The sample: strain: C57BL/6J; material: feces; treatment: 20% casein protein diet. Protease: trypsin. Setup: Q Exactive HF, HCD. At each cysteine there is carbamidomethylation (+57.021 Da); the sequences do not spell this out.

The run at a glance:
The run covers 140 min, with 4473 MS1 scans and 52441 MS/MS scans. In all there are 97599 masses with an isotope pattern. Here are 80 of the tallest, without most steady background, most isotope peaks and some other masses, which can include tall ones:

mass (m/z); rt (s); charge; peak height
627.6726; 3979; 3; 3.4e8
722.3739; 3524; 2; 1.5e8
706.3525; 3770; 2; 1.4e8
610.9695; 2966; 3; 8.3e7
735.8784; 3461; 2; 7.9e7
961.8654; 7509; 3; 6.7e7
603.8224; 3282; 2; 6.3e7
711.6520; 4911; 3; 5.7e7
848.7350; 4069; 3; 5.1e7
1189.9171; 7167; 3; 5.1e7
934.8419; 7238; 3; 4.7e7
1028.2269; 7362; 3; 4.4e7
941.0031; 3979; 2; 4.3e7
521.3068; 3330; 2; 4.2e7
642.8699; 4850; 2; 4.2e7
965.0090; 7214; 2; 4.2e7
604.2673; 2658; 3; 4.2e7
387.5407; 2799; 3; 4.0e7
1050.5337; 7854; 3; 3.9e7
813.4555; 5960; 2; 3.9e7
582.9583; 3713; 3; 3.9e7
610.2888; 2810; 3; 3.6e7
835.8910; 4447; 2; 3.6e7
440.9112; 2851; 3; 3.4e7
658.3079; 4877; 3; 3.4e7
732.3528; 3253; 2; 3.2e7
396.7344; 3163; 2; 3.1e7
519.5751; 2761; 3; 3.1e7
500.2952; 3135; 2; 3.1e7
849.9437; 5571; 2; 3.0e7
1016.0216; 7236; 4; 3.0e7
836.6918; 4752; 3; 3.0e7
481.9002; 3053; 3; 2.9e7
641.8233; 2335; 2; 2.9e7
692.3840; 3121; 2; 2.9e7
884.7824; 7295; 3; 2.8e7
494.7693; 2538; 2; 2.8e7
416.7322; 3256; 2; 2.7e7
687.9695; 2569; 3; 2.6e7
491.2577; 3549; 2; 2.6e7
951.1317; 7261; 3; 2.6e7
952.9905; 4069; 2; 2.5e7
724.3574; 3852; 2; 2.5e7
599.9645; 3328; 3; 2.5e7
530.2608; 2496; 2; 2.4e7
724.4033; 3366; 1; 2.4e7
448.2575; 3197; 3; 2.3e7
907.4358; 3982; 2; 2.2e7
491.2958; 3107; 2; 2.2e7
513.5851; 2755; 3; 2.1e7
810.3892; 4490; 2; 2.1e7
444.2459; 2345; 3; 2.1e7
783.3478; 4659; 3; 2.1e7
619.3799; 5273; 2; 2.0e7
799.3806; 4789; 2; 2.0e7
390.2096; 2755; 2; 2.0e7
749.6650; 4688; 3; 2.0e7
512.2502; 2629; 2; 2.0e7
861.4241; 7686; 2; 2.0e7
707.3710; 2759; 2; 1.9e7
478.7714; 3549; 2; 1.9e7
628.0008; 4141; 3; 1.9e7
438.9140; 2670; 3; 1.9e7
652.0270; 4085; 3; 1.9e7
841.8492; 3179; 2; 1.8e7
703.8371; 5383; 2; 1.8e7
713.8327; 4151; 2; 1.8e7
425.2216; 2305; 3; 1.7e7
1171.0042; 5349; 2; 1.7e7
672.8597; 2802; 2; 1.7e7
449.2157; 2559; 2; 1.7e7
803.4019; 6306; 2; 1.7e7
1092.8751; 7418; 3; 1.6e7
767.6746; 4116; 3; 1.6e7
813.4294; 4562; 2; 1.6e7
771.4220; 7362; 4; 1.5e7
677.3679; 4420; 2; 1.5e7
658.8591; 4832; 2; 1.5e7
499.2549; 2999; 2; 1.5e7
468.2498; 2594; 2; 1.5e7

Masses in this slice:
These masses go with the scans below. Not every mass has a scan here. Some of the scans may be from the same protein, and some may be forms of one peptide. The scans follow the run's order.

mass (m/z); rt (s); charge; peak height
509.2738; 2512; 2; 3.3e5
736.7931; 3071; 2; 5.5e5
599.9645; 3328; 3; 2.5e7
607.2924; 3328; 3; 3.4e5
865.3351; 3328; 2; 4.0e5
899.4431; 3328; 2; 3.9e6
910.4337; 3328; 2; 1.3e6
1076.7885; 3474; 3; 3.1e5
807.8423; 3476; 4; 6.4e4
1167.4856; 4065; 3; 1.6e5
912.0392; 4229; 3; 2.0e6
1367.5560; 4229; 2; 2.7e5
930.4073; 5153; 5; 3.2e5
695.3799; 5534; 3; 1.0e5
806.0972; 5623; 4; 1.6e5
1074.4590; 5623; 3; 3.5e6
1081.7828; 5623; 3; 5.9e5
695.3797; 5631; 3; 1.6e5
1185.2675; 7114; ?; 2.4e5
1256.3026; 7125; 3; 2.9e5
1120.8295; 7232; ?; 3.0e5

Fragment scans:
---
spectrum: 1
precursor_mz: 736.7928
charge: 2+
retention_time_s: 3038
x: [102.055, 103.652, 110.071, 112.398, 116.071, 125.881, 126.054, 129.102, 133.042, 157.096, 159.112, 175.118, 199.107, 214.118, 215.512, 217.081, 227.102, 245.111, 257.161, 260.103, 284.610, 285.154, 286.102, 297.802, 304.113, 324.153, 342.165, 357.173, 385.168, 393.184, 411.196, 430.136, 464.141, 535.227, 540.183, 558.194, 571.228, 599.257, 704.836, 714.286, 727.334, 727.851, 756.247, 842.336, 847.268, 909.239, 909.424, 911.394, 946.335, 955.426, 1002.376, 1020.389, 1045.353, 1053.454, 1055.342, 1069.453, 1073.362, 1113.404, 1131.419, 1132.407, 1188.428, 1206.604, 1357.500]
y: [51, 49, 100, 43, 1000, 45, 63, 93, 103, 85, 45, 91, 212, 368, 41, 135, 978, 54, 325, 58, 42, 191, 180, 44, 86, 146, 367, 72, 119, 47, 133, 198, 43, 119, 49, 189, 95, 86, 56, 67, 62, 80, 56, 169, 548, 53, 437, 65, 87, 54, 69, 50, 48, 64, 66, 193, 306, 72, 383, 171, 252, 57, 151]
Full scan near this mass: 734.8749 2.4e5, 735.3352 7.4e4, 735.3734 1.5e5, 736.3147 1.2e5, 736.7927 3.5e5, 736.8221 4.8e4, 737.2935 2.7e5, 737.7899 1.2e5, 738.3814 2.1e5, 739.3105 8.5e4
Proposed peptides: {"VGGAPGCDQCEPEP": "very high, 99%"}
Protein: Mucin-2 (Fcgbp, E9Q9C6, Mus musculus)
Annotated peaks:
m/z 116.071: y1
m/z 227.102: y2-H2O
m/z 1131.419: b11
m/z 214.118: b3
m/z 342.165: y3
m/z 257.161: a4
m/z 1073.362: y9-H2O
m/z 1188.428: y10
m/z 430.136: internal PGCD
m/z 285.154: b4
m/z 558.194: internal PGCDQ
m/z 842.336: b9
m/z 1357.500: b13
m/z 324.153: y3-H2O
m/z 133.042: immonium C(cam)
m/z 129.102: a2
m/z 599.257: b7
m/z 157.096: b2
m/z 1113.404: b11-H2O
m/z 1002.376: b10
m/z 714.286: b8
m/z 245.111: y2
m/z 102.055: immonium E

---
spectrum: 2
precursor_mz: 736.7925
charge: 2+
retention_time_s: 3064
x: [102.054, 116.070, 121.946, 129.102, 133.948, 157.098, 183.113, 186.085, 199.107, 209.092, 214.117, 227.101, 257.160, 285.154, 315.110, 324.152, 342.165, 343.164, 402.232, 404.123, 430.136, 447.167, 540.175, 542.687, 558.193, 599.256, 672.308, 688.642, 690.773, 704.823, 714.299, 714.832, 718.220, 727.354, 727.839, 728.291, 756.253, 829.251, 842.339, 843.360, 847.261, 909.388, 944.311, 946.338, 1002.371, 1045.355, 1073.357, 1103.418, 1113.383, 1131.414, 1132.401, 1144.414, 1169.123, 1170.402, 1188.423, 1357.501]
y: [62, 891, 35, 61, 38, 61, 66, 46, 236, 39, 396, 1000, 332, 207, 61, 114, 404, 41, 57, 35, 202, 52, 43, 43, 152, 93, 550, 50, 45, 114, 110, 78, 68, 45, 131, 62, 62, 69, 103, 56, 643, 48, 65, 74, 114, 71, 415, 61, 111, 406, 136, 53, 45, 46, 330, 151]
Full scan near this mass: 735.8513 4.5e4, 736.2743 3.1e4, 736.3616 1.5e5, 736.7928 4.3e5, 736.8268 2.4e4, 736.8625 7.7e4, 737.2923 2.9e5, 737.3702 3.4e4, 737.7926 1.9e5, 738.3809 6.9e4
Same precursor as scan 1 and at about the same time. Recurring here: that scan's b7, b9, b10, b11, b13, y1, y3 and y10.
Proposed peptides: {"VGGAPGCDQCEPEP": "very high, 99%"}
Protein: Mucin-2 (Fcgbp, E9Q9C6, Mus musculus)
Annotated peaks:
m/z 227.101: y2-H2O
m/z 116.070: y1
m/z 1073.357: y9-H2O
m/z 1131.414: b11
m/z 342.165: y3
m/z 214.117: b3
m/z 257.160: a4
m/z 1188.423: y10
m/z 285.154: b4
m/z 430.136: internal PGCD
m/z 558.193: internal PGCDQ
m/z 1357.501: b13
m/z 324.152: y3-H2O
m/z 1002.371: b10
m/z 842.339: b9
m/z 599.256: b7
m/z 718.220: internal PGCDQC
m/z 102.054: immonium E
m/z 129.102: a2
m/z 315.110: internal PGC
m/z 157.098: b2
m/z 1103.418: a11
m/z 186.085: internal GGA
m/z 1170.402: y10-H2O
m/z 404.123: internal CDQ

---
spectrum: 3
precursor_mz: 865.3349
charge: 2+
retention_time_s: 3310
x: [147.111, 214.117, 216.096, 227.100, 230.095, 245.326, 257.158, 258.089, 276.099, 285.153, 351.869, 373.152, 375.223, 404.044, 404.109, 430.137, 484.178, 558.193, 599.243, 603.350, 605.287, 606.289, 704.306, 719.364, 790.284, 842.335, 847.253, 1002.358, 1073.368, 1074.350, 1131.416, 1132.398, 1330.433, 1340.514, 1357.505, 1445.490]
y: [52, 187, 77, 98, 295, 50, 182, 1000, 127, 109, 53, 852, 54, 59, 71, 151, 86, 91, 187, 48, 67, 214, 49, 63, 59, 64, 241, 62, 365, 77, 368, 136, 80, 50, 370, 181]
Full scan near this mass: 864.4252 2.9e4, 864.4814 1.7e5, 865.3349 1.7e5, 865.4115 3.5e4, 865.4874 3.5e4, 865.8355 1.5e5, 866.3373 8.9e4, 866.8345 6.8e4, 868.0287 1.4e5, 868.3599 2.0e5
Relative to scan 1, the neutral mass is about 257.08 Da heavier. Shared peaks include that scan's b3, b4, b9, b10, b11 and b13. Shifted by that mass: that scan's y1 to 373.152 (y3 here), y3 to 599.243 (y5 here), y10 to 1445.490 (y12 here).
Proposed peptides: {"VGGAPGCDQCEPEPCP": "high, 90%"}
Protein: Mucin-2 (Fcgbp, E9Q9C6, Mus musculus)
Annotated peaks:
m/z 258.089: y2-H2O
m/z 373.152: y3
m/z 1357.505: b13
m/z 1131.416: b11
m/z 599.243: y5
m/z 214.117: b3
m/z 257.158: a4
m/z 1445.490: y12
m/z 430.137: internal PGCD
m/z 276.099: y2
m/z 285.153: b4
m/z 227.100: internal EP
m/z 558.193: internal PGCDQ
m/z 484.178: y4-H2O
m/z 1330.433: y11-H2O
m/z 842.335: b9
m/z 1002.358: b10

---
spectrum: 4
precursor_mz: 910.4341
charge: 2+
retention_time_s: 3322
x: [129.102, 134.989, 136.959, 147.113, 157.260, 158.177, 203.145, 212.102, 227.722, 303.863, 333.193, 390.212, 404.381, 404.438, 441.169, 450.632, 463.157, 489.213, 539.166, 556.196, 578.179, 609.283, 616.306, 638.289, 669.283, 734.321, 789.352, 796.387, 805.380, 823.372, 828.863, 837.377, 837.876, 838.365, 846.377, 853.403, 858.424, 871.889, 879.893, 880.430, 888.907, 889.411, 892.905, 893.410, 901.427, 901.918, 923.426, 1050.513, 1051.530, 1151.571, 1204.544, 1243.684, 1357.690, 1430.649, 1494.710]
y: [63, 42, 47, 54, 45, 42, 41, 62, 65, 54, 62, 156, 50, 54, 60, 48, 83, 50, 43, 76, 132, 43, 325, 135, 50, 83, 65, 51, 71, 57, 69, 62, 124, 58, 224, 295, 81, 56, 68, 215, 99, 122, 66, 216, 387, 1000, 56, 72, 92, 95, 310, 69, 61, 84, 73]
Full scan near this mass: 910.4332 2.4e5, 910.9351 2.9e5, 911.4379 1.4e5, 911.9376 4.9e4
Proposed peptides: {"NPNDDLTAVGGKPEGWK plus a sodium ion in place of a proton (+21.982 Da), site not determined": "high, 90%"}
Protein: Mucin-2 (Fcgbp, E9Q9C6, Mus musculus)
Annotated peaks:
m/z 901.918: p-NH3++
m/z 901.427: p-H2O++
m/z 853.403: y16++
m/z 880.430: y8
m/z 390.212: y3
m/z 638.289: y5
m/z 837.876: b16++ iso1
m/z 1151.571: y11
m/z 1430.649: b14
m/z 556.196: b5
m/z 1494.710: y14
m/z 828.863: b16-NH3++
m/z 129.102: y1-H2O
m/z 212.102: b2
m/z 837.377: b16++
m/z 333.193: y2
m/z 441.169: b4
m/z 823.372: b8-H2O
m/z 923.426: b9-NH3
m/z 147.113: y1
m/z 796.387: y15-NH3++
m/z 669.283: b6
m/z 539.166: b5-NH3

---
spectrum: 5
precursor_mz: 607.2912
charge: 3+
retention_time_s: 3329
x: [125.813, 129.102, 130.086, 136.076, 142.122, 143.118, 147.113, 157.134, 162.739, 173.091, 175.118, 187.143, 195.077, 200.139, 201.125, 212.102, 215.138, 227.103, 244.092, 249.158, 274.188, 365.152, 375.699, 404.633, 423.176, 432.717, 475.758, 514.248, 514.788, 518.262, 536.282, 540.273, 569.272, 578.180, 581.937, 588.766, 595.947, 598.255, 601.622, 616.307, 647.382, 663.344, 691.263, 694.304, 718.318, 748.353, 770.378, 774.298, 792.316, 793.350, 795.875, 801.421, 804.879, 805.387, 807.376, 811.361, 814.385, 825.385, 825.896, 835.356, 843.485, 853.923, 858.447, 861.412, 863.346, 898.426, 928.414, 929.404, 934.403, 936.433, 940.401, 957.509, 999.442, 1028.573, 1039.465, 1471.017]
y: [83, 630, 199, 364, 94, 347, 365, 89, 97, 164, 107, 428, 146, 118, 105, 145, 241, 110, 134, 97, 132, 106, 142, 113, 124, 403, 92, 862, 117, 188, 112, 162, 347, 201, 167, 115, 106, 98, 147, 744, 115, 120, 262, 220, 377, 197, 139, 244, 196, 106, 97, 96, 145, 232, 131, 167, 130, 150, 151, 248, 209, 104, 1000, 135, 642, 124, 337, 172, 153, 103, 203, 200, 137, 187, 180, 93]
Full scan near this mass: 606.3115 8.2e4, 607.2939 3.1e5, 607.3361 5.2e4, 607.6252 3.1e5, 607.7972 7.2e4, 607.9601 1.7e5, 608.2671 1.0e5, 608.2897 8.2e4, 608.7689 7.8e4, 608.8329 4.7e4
Proposed peptides: {"NPNDDLTAVGGKPEGWK with a sodium ion in place of a proton (+21.982 Da); the site is not settled": "high, 90%"}
Protein: Mucin-2 (Fcgbp, E9Q9C6, Mus musculus)
Annotated peaks:
m/z 858.447: y8
m/z 616.307: y5
m/z 863.346: b8
m/z 129.102: y1-H2O
m/z 147.113: y1
m/z 569.272: y16+++
m/z 691.263: b6
m/z 835.356: a8
m/z 774.298: b7-H2O
m/z 805.387: y15++ iso1
m/z 578.180: b5
m/z 957.509: y9
m/z 130.086: y1-NH3
m/z 792.316: b7
m/z 601.622: p-NH3+++
m/z 195.077: b2-NH3
m/z 212.102: b2
m/z 804.879: y15++
m/z 795.875: y15-H2O++
m/z 801.421: y7

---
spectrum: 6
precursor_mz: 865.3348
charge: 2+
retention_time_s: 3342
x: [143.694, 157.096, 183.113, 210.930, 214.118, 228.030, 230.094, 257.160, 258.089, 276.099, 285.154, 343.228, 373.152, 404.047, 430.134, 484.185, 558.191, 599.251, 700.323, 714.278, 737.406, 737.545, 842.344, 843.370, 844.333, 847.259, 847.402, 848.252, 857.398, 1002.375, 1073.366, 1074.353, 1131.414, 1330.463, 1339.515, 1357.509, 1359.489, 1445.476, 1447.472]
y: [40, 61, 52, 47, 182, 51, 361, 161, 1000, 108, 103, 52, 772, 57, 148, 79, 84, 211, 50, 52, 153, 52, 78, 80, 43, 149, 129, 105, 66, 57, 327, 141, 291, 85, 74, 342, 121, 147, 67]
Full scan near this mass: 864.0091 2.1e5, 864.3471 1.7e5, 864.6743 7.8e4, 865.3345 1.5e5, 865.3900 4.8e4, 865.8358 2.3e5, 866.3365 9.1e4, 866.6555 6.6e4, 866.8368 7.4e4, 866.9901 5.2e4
Same precursor as scan 3. The peaks in common include that scan's b3, b4, b9, b10, b11, b13, y2 and y3.
Proposed peptides: {"VGGAPGCDQCEPEPCP": "very high, 99%"}
Protein: Mucin-2 (Fcgbp, E9Q9C6, Mus musculus)
Annotated peaks:
m/z 258.089: y2-H2O
m/z 373.152: y3
m/z 1357.509: b13
m/z 1131.414: b11
m/z 599.251: b7
m/z 214.118: b3
m/z 257.160: a4
m/z 430.134: internal PGCD
m/z 276.099: y2
m/z 285.154: b4
m/z 1330.463: y11-H2O
m/z 558.191: internal PGCDQ
m/z 484.185: y4-H2O
m/z 842.344: b9
m/z 1339.515: b13-H2O
m/z 157.096: b2
m/z 1002.375: b10
m/z 714.278: b8

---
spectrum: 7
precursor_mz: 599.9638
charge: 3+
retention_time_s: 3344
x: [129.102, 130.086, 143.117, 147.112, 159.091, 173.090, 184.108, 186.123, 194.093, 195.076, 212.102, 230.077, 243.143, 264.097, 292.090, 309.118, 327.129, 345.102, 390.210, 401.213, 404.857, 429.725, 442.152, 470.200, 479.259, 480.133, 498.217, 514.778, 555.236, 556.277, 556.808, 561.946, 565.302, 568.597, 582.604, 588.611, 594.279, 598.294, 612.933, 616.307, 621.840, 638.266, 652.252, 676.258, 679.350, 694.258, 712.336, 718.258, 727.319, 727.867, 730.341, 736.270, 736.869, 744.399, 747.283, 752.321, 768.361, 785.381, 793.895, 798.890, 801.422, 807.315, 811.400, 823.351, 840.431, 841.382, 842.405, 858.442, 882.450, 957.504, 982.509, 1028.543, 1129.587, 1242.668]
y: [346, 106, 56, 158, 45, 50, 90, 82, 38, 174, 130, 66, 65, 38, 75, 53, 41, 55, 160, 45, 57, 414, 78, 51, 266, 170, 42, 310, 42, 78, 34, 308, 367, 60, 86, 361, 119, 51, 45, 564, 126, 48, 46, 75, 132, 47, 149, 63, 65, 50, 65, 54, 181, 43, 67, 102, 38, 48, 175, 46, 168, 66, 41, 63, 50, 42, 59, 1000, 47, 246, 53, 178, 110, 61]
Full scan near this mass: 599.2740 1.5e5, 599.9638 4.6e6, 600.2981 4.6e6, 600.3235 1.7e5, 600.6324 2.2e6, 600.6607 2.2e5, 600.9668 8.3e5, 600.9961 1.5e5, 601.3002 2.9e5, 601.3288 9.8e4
Against scan 5, the neutral mass is about 21.98 Da lighter. Shared peaks include scan 5's b2, y1, y5, y7, y8 and y9. Moved by the same mass, divided by the ion's charge: scan 5's y15++ to 793.895, y16+++ to 561.946.
Proposed peptides: {"NPNDDLTAVGGKPEGWK": "very high, 99%"}
Protein: Mucin-2 (Fcgbp, E9Q9C6, Mus musculus)
Annotated peaks:
m/z 858.442: y8
m/z 616.307: y5
m/z 429.725: y8++
m/z 565.302: y11++
m/z 129.102: y1-H2O
m/z 514.778: y10++
m/z 561.946: y16+++
m/z 479.259: y9++
m/z 957.504: y9
m/z 736.869: y14++
m/z 1028.543: y10
m/z 793.895: y15++
m/z 195.076: b2-NH3
m/z 801.422: y7
m/z 390.210: y3
m/z 147.112: y1
m/z 679.350: y13++
m/z 212.102: b2
m/z 621.840: y12++
m/z 594.279: p-NH3+++
m/z 1129.587: y11
m/z 130.086: y1-NH3
m/z 752.321: b7-H2O
m/z 184.108: a2
m/z 186.123: internal GK
m/z 442.152: internal PNDD
m/z 230.077: internal ND
m/z 243.143: internal GGK
m/z 823.351: b8-H2O
m/z 1242.668: y12
m/z 842.405: y16++
m/z 345.102: internal NDD
m/z 309.118: b3-NH3
m/z 470.200: internal PEGW
m/z 598.294: y5-H2O
m/z 173.090: internal TA
m/z 840.431: y8-H2O
m/z 727.867: y14-H2O++
m/z 785.381: y15-NH3++
m/z 652.252: b6-NH3
m/z 401.213: y7++
m/z 159.091: immonium W
m/z 744.399: y6
m/z 555.236: internal PNDDL
m/z 327.129: internal PND
m/z 194.093: b2-H2O

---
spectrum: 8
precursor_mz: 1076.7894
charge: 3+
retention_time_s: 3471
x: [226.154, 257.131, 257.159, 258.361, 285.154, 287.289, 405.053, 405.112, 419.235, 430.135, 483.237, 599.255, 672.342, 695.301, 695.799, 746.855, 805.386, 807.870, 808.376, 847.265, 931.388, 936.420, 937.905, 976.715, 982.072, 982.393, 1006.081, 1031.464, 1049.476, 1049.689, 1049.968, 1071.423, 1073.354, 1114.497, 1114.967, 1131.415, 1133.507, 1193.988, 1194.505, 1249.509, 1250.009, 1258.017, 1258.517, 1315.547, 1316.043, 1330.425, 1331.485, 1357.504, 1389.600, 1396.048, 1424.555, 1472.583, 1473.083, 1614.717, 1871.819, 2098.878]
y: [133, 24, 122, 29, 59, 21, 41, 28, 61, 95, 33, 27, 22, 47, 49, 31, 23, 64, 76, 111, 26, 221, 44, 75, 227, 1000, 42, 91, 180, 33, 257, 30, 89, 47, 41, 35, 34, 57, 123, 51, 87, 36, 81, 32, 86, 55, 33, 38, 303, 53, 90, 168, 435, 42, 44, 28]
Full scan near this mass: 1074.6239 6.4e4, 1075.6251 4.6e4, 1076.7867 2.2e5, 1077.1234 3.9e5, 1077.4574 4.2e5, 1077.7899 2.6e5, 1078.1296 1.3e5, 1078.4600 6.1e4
Against scan 3, the neutral mass is about 1498.69 Da heavier. Shared peaks include that scan's b4, b11 and b13. Moved by the same mass: that scan's y3 to 1871.819 (y15 here).
Proposed peptides: {"VGGAPGCDQCEPEPCPKPCTPEEQEPFR": "high, 90%"}
Protein: Mucin-2 (Fcgbp, E9Q9C6, Mus musculus)
Annotated peaks:
m/z 1473.083: y24++ iso1
m/z 1389.600: y11
m/z 1049.968: y17++ iso1
m/z 936.420: y15++
m/z 1049.476: y17++
m/z 1472.583: y24++
m/z 257.159: a4
m/z 430.135: internal PGCD
m/z 1031.464: y8
m/z 1250.009: y20-NH3++ iso1
m/z 1316.043: y21++ iso1
m/z 1258.517: y20++ iso1
m/z 808.376: y13++ iso1
m/z 807.870: y13++
m/z 419.235: y3
m/z 285.154: b4
m/z 1193.988: y19++
m/z 1249.509: y20-NH3++
m/z 695.799: y11++ iso1
m/z 695.301: y11++
m/z 1114.497: y9-H2O
m/z 1871.819: y15
m/z 1614.717: y13
m/z 1357.504: b13
m/z 1258.017: y20++
m/z 1131.415: b11
m/z 483.237: internal PCPK
m/z 1315.547: y21++
m/z 599.255: b7
m/z 805.386: y6

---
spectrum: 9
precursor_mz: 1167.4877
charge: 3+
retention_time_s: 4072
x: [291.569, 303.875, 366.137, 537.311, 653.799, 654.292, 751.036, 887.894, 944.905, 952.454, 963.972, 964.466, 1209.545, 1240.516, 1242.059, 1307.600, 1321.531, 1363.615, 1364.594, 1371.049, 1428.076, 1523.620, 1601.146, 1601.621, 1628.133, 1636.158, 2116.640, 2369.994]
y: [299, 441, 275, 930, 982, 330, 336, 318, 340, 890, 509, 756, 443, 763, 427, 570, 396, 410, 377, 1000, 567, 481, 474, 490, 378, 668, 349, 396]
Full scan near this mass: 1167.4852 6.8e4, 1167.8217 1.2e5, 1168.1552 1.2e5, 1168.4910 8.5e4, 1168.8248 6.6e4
Proposed peptides: {"TQAGCEITCPDN[+0.9840]SHYELCGPPCPASCPPPAR": "moderate, 80%"}
Protein: Mucin-2 (Fcgbp, E9Q9C6, Mus musculus), if the peptide is right
Annotated peaks:
m/z 1371.049: y24++
m/z 653.799: y12++
m/z 537.311: y5
m/z 952.454: y9
m/z 1240.516: y22++
m/z 1636.158: y29++
m/z 1523.620: y14
m/z 1209.545: y11
m/z 1363.615: y13
m/z 1628.133: b29++

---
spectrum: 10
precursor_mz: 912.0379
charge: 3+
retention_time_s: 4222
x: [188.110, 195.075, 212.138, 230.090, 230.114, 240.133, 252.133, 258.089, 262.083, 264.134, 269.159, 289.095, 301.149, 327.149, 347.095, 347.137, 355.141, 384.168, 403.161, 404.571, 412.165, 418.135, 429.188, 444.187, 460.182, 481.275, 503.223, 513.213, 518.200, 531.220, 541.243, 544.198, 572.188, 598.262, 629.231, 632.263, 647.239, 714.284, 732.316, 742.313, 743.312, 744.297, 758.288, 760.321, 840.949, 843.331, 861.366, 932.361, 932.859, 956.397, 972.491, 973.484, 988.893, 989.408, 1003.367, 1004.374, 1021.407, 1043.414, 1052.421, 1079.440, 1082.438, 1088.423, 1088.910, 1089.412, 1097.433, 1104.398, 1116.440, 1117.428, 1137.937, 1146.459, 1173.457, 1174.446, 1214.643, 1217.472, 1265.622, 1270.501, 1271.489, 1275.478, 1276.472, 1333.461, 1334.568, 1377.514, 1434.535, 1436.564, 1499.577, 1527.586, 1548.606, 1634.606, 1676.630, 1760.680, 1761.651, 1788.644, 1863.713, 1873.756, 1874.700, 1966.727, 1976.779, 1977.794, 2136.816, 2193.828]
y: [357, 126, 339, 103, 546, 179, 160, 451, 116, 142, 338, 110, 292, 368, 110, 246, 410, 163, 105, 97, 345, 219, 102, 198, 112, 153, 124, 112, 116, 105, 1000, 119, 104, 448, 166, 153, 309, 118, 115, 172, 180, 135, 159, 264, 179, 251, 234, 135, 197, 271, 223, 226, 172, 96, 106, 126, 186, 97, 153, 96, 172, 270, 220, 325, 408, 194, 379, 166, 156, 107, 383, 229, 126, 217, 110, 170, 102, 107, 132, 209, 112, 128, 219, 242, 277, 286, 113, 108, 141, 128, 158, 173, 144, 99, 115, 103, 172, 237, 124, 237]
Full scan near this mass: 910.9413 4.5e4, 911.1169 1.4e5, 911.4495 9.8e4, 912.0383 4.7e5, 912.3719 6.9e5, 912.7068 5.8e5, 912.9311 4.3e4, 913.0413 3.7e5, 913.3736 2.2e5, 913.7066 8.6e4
Proposed peptides: {"TQAGCEITCPDNSHYELCGPPCPA": "very high, 99%"}
Protein: Mucin-2 (Fcgbp, E9Q9C6, Mus musculus)
Annotated peaks:
m/z 541.243: y5
m/z 230.114: b2
m/z 598.262: y6
m/z 355.141: internal PPC
m/z 1097.433: b19++
m/z 412.165: internal CGPP
m/z 1089.412: b19-NH3++ iso1
m/z 647.239: b6
m/z 301.149: b3
m/z 1088.423: b19-H2O++
m/z 760.321: b7
m/z 347.137: y3
m/z 1977.794: b17 iso1
m/z 2193.828: b19
m/z 861.366: b8
m/z 1088.910: b19-NH3++
m/z 1434.535: b13
m/z 418.135: internal AGCE
m/z 1217.472: y21++
m/z 444.187: y4
m/z 932.859: b16++ iso1
m/z 1021.407: b9
m/z 743.312: b7-NH3
m/z 988.893: b17++
m/z 1976.779: b17
m/z 742.313: b7-H2O
m/z 629.231: b6-H2O
m/z 252.133: internal GPP
m/z 758.288: y7
m/z 1863.713: b16
m/z 932.361: b16++
m/z 1004.374: b9-NH3
m/z 2136.816: b18
m/z 714.284: internal PDNSHY
m/z 518.200: b5
m/z 460.182: internal GCEI
m/z 289.095: internal AGC
m/z 403.161: internal CEI
m/z 1873.756: y16

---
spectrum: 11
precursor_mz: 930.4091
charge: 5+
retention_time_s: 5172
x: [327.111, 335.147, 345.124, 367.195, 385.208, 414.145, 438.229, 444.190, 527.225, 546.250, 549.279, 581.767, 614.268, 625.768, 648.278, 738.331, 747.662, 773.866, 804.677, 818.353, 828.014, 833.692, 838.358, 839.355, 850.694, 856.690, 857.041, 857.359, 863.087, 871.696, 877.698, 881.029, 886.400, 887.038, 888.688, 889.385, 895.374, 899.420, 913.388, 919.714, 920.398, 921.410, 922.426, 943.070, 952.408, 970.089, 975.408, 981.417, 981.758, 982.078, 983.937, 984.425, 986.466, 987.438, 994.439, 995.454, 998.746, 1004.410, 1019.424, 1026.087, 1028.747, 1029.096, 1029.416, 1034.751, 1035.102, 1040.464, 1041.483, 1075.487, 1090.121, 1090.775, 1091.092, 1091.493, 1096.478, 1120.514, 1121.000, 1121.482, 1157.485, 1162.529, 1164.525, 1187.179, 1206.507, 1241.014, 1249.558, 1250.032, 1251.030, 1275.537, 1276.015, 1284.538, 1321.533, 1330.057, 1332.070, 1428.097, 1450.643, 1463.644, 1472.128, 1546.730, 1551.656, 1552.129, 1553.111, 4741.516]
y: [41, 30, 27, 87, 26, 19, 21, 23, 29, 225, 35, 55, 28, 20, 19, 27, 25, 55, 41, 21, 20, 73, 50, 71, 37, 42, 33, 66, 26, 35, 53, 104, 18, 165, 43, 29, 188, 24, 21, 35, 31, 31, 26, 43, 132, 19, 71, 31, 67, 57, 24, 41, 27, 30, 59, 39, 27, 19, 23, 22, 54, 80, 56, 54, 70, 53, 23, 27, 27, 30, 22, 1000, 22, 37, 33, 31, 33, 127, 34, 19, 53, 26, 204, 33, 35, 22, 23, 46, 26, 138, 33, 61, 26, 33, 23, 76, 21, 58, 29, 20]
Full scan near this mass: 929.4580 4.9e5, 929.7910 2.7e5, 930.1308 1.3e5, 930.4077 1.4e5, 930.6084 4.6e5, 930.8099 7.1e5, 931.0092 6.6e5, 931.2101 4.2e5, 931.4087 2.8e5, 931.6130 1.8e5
Proposed peptides: {"KPDFCPLQCPAHSHYQLCGDSCPVSCPSLSAPVGCETICR": "high, 90%"}
Protein: Mucin-2 (Fcgbp, E9Q9C6, Mus musculus)
Annotated peaks:
m/z 1091.493: y9
m/z 546.250: y9++
m/z 1249.558: y11
m/z 895.374: y7
m/z 887.038: b22+++
m/z 1330.057: b22++
m/z 952.408: b24+++
m/z 1162.529: y10
m/z 1546.730: y14
m/z 833.692: b21+++
m/z 975.408: b16-NH3++
m/z 981.758: b25+++ iso1
m/z 1428.097: b24++
m/z 994.439: y8
m/z 581.767: y10++
m/z 773.866: y14++
m/z 1034.751: b26+++
m/z 1040.464: b17++
m/z 1206.507: b20++
m/z 838.358: y6
m/z 327.111: internal SCP-H2O
m/z 804.677: b20+++
m/z 995.454: y18++
m/z 549.279: y4
m/z 1250.032: b21++
m/z 981.417: b25+++
m/z 335.147: y2
m/z 1075.487: y19++
m/z 345.124: internal SCP
m/z 986.466: b8
m/z 1241.014: b21-H2O++
m/z 1321.533: b22-NH3++
m/z 385.208: internal PSLS
m/z 983.937: b16++
m/z 444.190: internal SCPV
m/z 1276.015: y23-H2O++
m/z 1551.656: b26++
m/z 648.278: b5

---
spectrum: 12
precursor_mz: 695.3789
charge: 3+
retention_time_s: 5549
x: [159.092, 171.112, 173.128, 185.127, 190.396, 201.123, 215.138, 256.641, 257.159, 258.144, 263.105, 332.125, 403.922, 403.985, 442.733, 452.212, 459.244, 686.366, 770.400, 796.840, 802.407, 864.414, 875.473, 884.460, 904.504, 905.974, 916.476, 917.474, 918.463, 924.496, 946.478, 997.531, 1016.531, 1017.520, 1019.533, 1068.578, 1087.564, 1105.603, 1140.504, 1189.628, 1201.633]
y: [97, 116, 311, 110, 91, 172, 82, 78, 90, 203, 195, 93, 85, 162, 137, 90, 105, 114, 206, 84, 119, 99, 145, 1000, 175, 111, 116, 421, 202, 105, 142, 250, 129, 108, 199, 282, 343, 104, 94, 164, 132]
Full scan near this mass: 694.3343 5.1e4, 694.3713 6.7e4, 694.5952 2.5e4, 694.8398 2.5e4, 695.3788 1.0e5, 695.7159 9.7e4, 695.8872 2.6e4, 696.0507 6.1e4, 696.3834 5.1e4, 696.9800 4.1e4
Proposed peptides: {"KLQVN[+0.9840]GEFVALPFHLDQK": "high, 85%"}
Protein: Mucin-2 (Fcgbp, E9Q9C6, Mus musculus)
Annotated peaks:
m/z 884.460: y7
m/z 917.474: b8
m/z 1087.564: b10
m/z 1068.578: y9
m/z 997.531: y8
m/z 770.400: b7
m/z 258.144: y2-NH3
m/z 442.733: y7++
m/z 1016.531: b9
m/z 171.112: internal VA
m/z 185.127: internal AL
m/z 459.244: b8++
m/z 257.159: y2-H2O

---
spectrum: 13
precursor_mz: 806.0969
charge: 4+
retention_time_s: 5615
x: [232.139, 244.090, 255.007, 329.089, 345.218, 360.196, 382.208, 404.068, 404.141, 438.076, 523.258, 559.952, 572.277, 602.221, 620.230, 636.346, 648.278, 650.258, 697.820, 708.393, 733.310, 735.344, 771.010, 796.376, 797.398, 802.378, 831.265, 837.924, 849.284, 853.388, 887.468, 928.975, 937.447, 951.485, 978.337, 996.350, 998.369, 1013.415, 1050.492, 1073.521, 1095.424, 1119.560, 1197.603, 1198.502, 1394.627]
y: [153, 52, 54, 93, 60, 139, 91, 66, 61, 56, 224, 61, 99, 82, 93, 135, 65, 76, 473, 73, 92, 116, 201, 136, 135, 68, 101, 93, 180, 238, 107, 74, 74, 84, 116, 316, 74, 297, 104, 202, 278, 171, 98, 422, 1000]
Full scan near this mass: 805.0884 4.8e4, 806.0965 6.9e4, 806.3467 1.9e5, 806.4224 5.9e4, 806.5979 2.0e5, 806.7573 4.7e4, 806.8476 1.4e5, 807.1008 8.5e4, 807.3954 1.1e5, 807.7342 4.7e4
Proposed peptides: {"EGCVCDAGFVLSGDTCVPVGQCGCLYQGR": "high, 90%"}
Protein: Mucin-2 (Fcgbp, E9Q9C6, Mus musculus)
Annotated peaks:
m/z 1394.627: y12
m/z 697.820: y12++
m/z 1198.502: y10
m/z 996.350: b9
m/z 1013.415: y8
m/z 1095.424: b10
m/z 853.388: y7
m/z 523.258: y4
m/z 849.284: b8
m/z 232.139: y2
m/z 360.196: y3
m/z 796.376: y6
m/z 636.346: y5
m/z 978.337: b9-H2O
m/z 831.265: b8-H2O
m/z 329.089: b3-H2O
m/z 382.208: internal PVGQ
m/z 244.090: internal DAG

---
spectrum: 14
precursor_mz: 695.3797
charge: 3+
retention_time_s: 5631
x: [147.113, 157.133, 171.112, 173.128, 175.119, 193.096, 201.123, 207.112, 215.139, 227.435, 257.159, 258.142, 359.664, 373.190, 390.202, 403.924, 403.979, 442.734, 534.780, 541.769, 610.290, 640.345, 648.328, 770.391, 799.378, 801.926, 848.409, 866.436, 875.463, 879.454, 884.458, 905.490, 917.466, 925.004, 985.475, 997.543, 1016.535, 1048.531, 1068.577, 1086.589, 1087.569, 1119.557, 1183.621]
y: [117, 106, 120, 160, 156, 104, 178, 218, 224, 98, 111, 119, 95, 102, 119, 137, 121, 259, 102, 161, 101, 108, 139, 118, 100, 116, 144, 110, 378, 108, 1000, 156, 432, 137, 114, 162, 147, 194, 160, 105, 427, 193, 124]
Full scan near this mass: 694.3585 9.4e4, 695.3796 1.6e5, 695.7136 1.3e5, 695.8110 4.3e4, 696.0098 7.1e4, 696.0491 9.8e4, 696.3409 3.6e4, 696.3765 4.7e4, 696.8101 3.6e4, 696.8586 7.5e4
The same precursor as scan 12. Shared peaks include scan 12's b7, b8, b9, b10, y7, y7++, y8 and y9.
Proposed peptides: {"KLQVN[+0.9840]GEFVALPFHLDQK": "high, 95%", "KLQ[+0.9840]VNGEFVALPFHLDQK": "very low, 5%"}
The peaks do not settle the modification site.
Protein: Mucin-2 (Fcgbp, E9Q9C6, Mus musculus)
Annotated peaks for the first candidate:
m/z 884.458: y7
m/z 917.466: b8
m/z 1087.569: b10
m/z 442.734: y7++
m/z 997.543: y8
m/z 1068.577: y9
m/z 905.490: b16++
m/z 1016.535: b9
m/z 1183.621: b11-NH3
m/z 171.112: internal VA
m/z 258.142: y2-NH3
m/z 390.202: y3
m/z 770.391: b7
m/z 147.113: y1
m/z 257.159: y2-H2O
m/z 866.436: y7-H2O
m/z 640.345: y5

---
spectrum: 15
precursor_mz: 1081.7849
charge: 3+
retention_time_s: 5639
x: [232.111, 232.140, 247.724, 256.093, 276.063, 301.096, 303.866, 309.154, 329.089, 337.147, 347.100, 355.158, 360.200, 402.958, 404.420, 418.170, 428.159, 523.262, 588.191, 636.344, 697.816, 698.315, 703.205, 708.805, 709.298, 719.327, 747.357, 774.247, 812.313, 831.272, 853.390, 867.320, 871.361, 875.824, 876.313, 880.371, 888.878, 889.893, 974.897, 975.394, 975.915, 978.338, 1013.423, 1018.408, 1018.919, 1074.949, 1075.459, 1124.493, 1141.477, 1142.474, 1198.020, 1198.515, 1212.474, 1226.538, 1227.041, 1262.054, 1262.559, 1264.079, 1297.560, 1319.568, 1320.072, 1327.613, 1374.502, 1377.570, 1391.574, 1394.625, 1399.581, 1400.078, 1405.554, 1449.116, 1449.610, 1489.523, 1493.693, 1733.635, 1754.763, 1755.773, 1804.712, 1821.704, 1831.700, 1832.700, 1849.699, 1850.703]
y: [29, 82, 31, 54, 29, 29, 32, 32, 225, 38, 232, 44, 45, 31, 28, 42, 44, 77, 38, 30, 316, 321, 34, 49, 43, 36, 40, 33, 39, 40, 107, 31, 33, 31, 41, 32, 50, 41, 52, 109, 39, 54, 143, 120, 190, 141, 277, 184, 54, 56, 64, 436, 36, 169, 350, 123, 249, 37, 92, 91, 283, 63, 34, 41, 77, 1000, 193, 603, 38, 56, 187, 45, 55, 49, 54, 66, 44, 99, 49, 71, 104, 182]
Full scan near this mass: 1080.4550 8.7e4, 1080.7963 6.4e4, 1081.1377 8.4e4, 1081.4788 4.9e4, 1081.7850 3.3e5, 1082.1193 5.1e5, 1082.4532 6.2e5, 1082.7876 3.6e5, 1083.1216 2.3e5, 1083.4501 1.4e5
Compared with scan 13, this peptide measures about 21.97 Da heavier. Recurring here: that scan's y3, y4, y5, y7, y8, y10, y12 and y12++.
Proposed peptides: {"EGCVCDAGFVLSGDTCVPVGQCGCLYQGR, carrying a sodium ion in place of a proton (+21.982 Da) at an undetermined site": "high, 90%"}
Protein: Mucin-2 (Fcgbp, E9Q9C6, Mus musculus)
Annotated peaks:
m/z 1394.625: y12
m/z 1400.078: y25++ iso1
m/z 1198.515: y10
m/z 1227.041: y22++ iso1
m/z 698.315: y12++ iso1
m/z 697.816: y12++
m/z 1075.459: y19++ iso1
m/z 1262.559: y23++ iso1
m/z 347.100: b3
m/z 329.089: b3-H2O
m/z 1399.581: y25++
m/z 1018.919: y18++ iso1
m/z 1449.610: y26++ iso1
m/z 1124.493: y20++
m/z 1850.703: b17 iso1
m/z 1226.538: y22++
m/z 1013.423: y8
m/z 1074.949: y19++
m/z 1262.054: y23++
m/z 1018.408: y18++
m/z 975.394: y17++ iso1
m/z 853.390: y7
m/z 1849.699: b17
m/z 1821.704: a17
m/z 1297.560: y11
m/z 1319.568: y24++
m/z 232.140: y2
m/z 523.262: y4
m/z 1832.700: b17-H2O iso1
m/z 1755.773: y15 iso1
m/z 1198.020: y21++
m/z 1142.474: y9 iso1
m/z 1449.116: y26++
m/z 1493.693: y13
m/z 1754.763: y15
m/z 1141.477: y9
m/z 978.338: b9-H2O
m/z 974.897: y17++
m/z 1831.700: b17-H2O
m/z 360.200: y3
m/z 428.159: b4-H2O
m/z 1377.570: y12-NH3
m/z 747.357: y13++
m/z 831.272: b8-H2O
m/z 588.191: b5-H2O
m/z 703.205: b6-H2O
m/z 774.247: b7-H2O
m/z 636.344: y5
m/z 276.063: internal CD

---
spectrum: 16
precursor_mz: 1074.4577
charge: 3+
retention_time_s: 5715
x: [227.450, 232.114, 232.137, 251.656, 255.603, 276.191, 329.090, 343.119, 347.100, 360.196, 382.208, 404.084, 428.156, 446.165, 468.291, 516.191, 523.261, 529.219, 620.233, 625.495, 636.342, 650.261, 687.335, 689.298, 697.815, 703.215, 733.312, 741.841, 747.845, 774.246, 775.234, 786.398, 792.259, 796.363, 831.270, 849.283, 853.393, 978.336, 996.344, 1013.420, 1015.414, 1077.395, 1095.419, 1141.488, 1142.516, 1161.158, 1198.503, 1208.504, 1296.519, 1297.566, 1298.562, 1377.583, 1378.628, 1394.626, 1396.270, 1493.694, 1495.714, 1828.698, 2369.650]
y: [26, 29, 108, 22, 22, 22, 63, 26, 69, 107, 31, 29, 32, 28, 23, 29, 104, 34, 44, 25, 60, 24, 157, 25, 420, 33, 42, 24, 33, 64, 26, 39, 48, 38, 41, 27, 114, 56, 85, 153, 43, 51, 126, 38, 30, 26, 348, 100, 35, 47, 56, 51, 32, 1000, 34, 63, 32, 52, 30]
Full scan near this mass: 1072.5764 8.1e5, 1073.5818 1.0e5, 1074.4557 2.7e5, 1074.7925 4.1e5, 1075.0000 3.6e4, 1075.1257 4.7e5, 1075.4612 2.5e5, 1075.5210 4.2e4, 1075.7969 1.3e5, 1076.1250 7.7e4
The same neutral mass as scan 13, in a different charge state, but 2 min later. Shared peaks include that scan's y4, y5, y6, y7, y8, y10, y12 and y12++.
Proposed peptides: {"EGCVCDAGFVLSGDTCVPVGQCGCLYQGR": "very high, 99%"}
Protein: Mucin-2 (Fcgbp, E9Q9C6, Mus musculus)
Annotated peaks:
m/z 1394.626: y12
m/z 697.815: y12++
m/z 1198.503: y10
m/z 1013.420: y8
m/z 1095.419: b10
m/z 853.393: y7
m/z 232.137: y2
m/z 360.196: y3
m/z 523.261: y4
m/z 1208.504: b11
m/z 996.344: b9
m/z 347.100: b3
m/z 774.246: b7-H2O
m/z 329.090: b3-H2O
m/z 1493.694: y13
m/z 636.342: y5
m/z 1298.562: y11 iso1
m/z 978.336: b9-H2O
m/z 1377.583: y12-NH3
m/z 1077.395: b10-H2O
m/z 792.259: b7
m/z 1297.566: y11
m/z 831.270: b8-H2O
m/z 1141.488: y9
m/z 796.363: y6
m/z 703.215: b6-H2O
m/z 428.156: b4-H2O
m/z 382.208: internal PVGQ
m/z 446.165: b4
m/z 849.283: b8
m/z 689.298: y12-NH3++

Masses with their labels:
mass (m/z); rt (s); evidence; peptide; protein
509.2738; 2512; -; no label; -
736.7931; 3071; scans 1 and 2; VGGAPGCDQCEPEP; Fcgbp
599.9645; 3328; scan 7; NPNDDLTAVGGKPEGWK; Fcgbp
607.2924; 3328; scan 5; NPNDDLTAVGGKPEGWK, carrying a sodium ion in place of a proton (+21.982 Da) at an undetermined site; Fcgbp
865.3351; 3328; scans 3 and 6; VGGAPGCDQCEPEPCP; Fcgbp
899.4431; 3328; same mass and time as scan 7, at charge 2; NPNDDLTAVGGKPEGWK; Fcgbp
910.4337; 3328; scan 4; NPNDDLTAVGGKPEGWK with a sodium ion in place of a proton (+21.982 Da) (unlocalised); Fcgbp
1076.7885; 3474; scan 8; VGGAPGCDQCEPEPCPKPCTPEEQEPFR; Fcgbp
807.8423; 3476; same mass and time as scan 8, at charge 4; VGGAPGCDQCEPEPCPKPCTPEEQEPFR; Fcgbp
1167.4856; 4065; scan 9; TQAGCEITCPDN[+0.9840]SHYELCGPPCPASCPPPAR (uncertain); Fcgbp, if the peptide is right
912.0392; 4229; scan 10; TQAGCEITCPDNSHYELCGPPCPA; Fcgbp
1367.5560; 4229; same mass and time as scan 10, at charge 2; TQAGCEITCPDNSHYELCGPPCPA; Fcgbp
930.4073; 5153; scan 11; KPDFCPLQCPAHSHYQLCGDSCPVSCPSLSAPVGCETICR; Fcgbp
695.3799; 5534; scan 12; KLQVN[+0.9840]GEFVALPFHLDQK; Fcgbp
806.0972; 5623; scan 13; EGCVCDAGFVLSGDTCVPVGQCGCLYQGR; Fcgbp
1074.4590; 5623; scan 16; EGCVCDAGFVLSGDTCVPVGQCGCLYQGR; Fcgbp
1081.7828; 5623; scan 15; EGCVCDAGFVLSGDTCVPVGQCGCLYQGR + a sodium ion in place of a proton (+21.982 Da) (site open); Fcgbp
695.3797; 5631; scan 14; KLQVN[+0.9840]GEFVALPFHLDQK (site uncertain); Fcgbp
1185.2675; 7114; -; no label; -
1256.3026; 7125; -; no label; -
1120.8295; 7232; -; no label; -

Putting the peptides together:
- Scans 1, 2, 3, 4, 5, 6, 7, 8, 10, 11, 12, 13, 14, 15 and 16: 8 peptides of Mucin-2 (Fcgbp, E9Q9C6, Mus musculus). These scans cover residues 1522-1545, 1730-1747, 1797-1841 and 1909-1977 of its 2583 residues. Scan 9 may belong here too.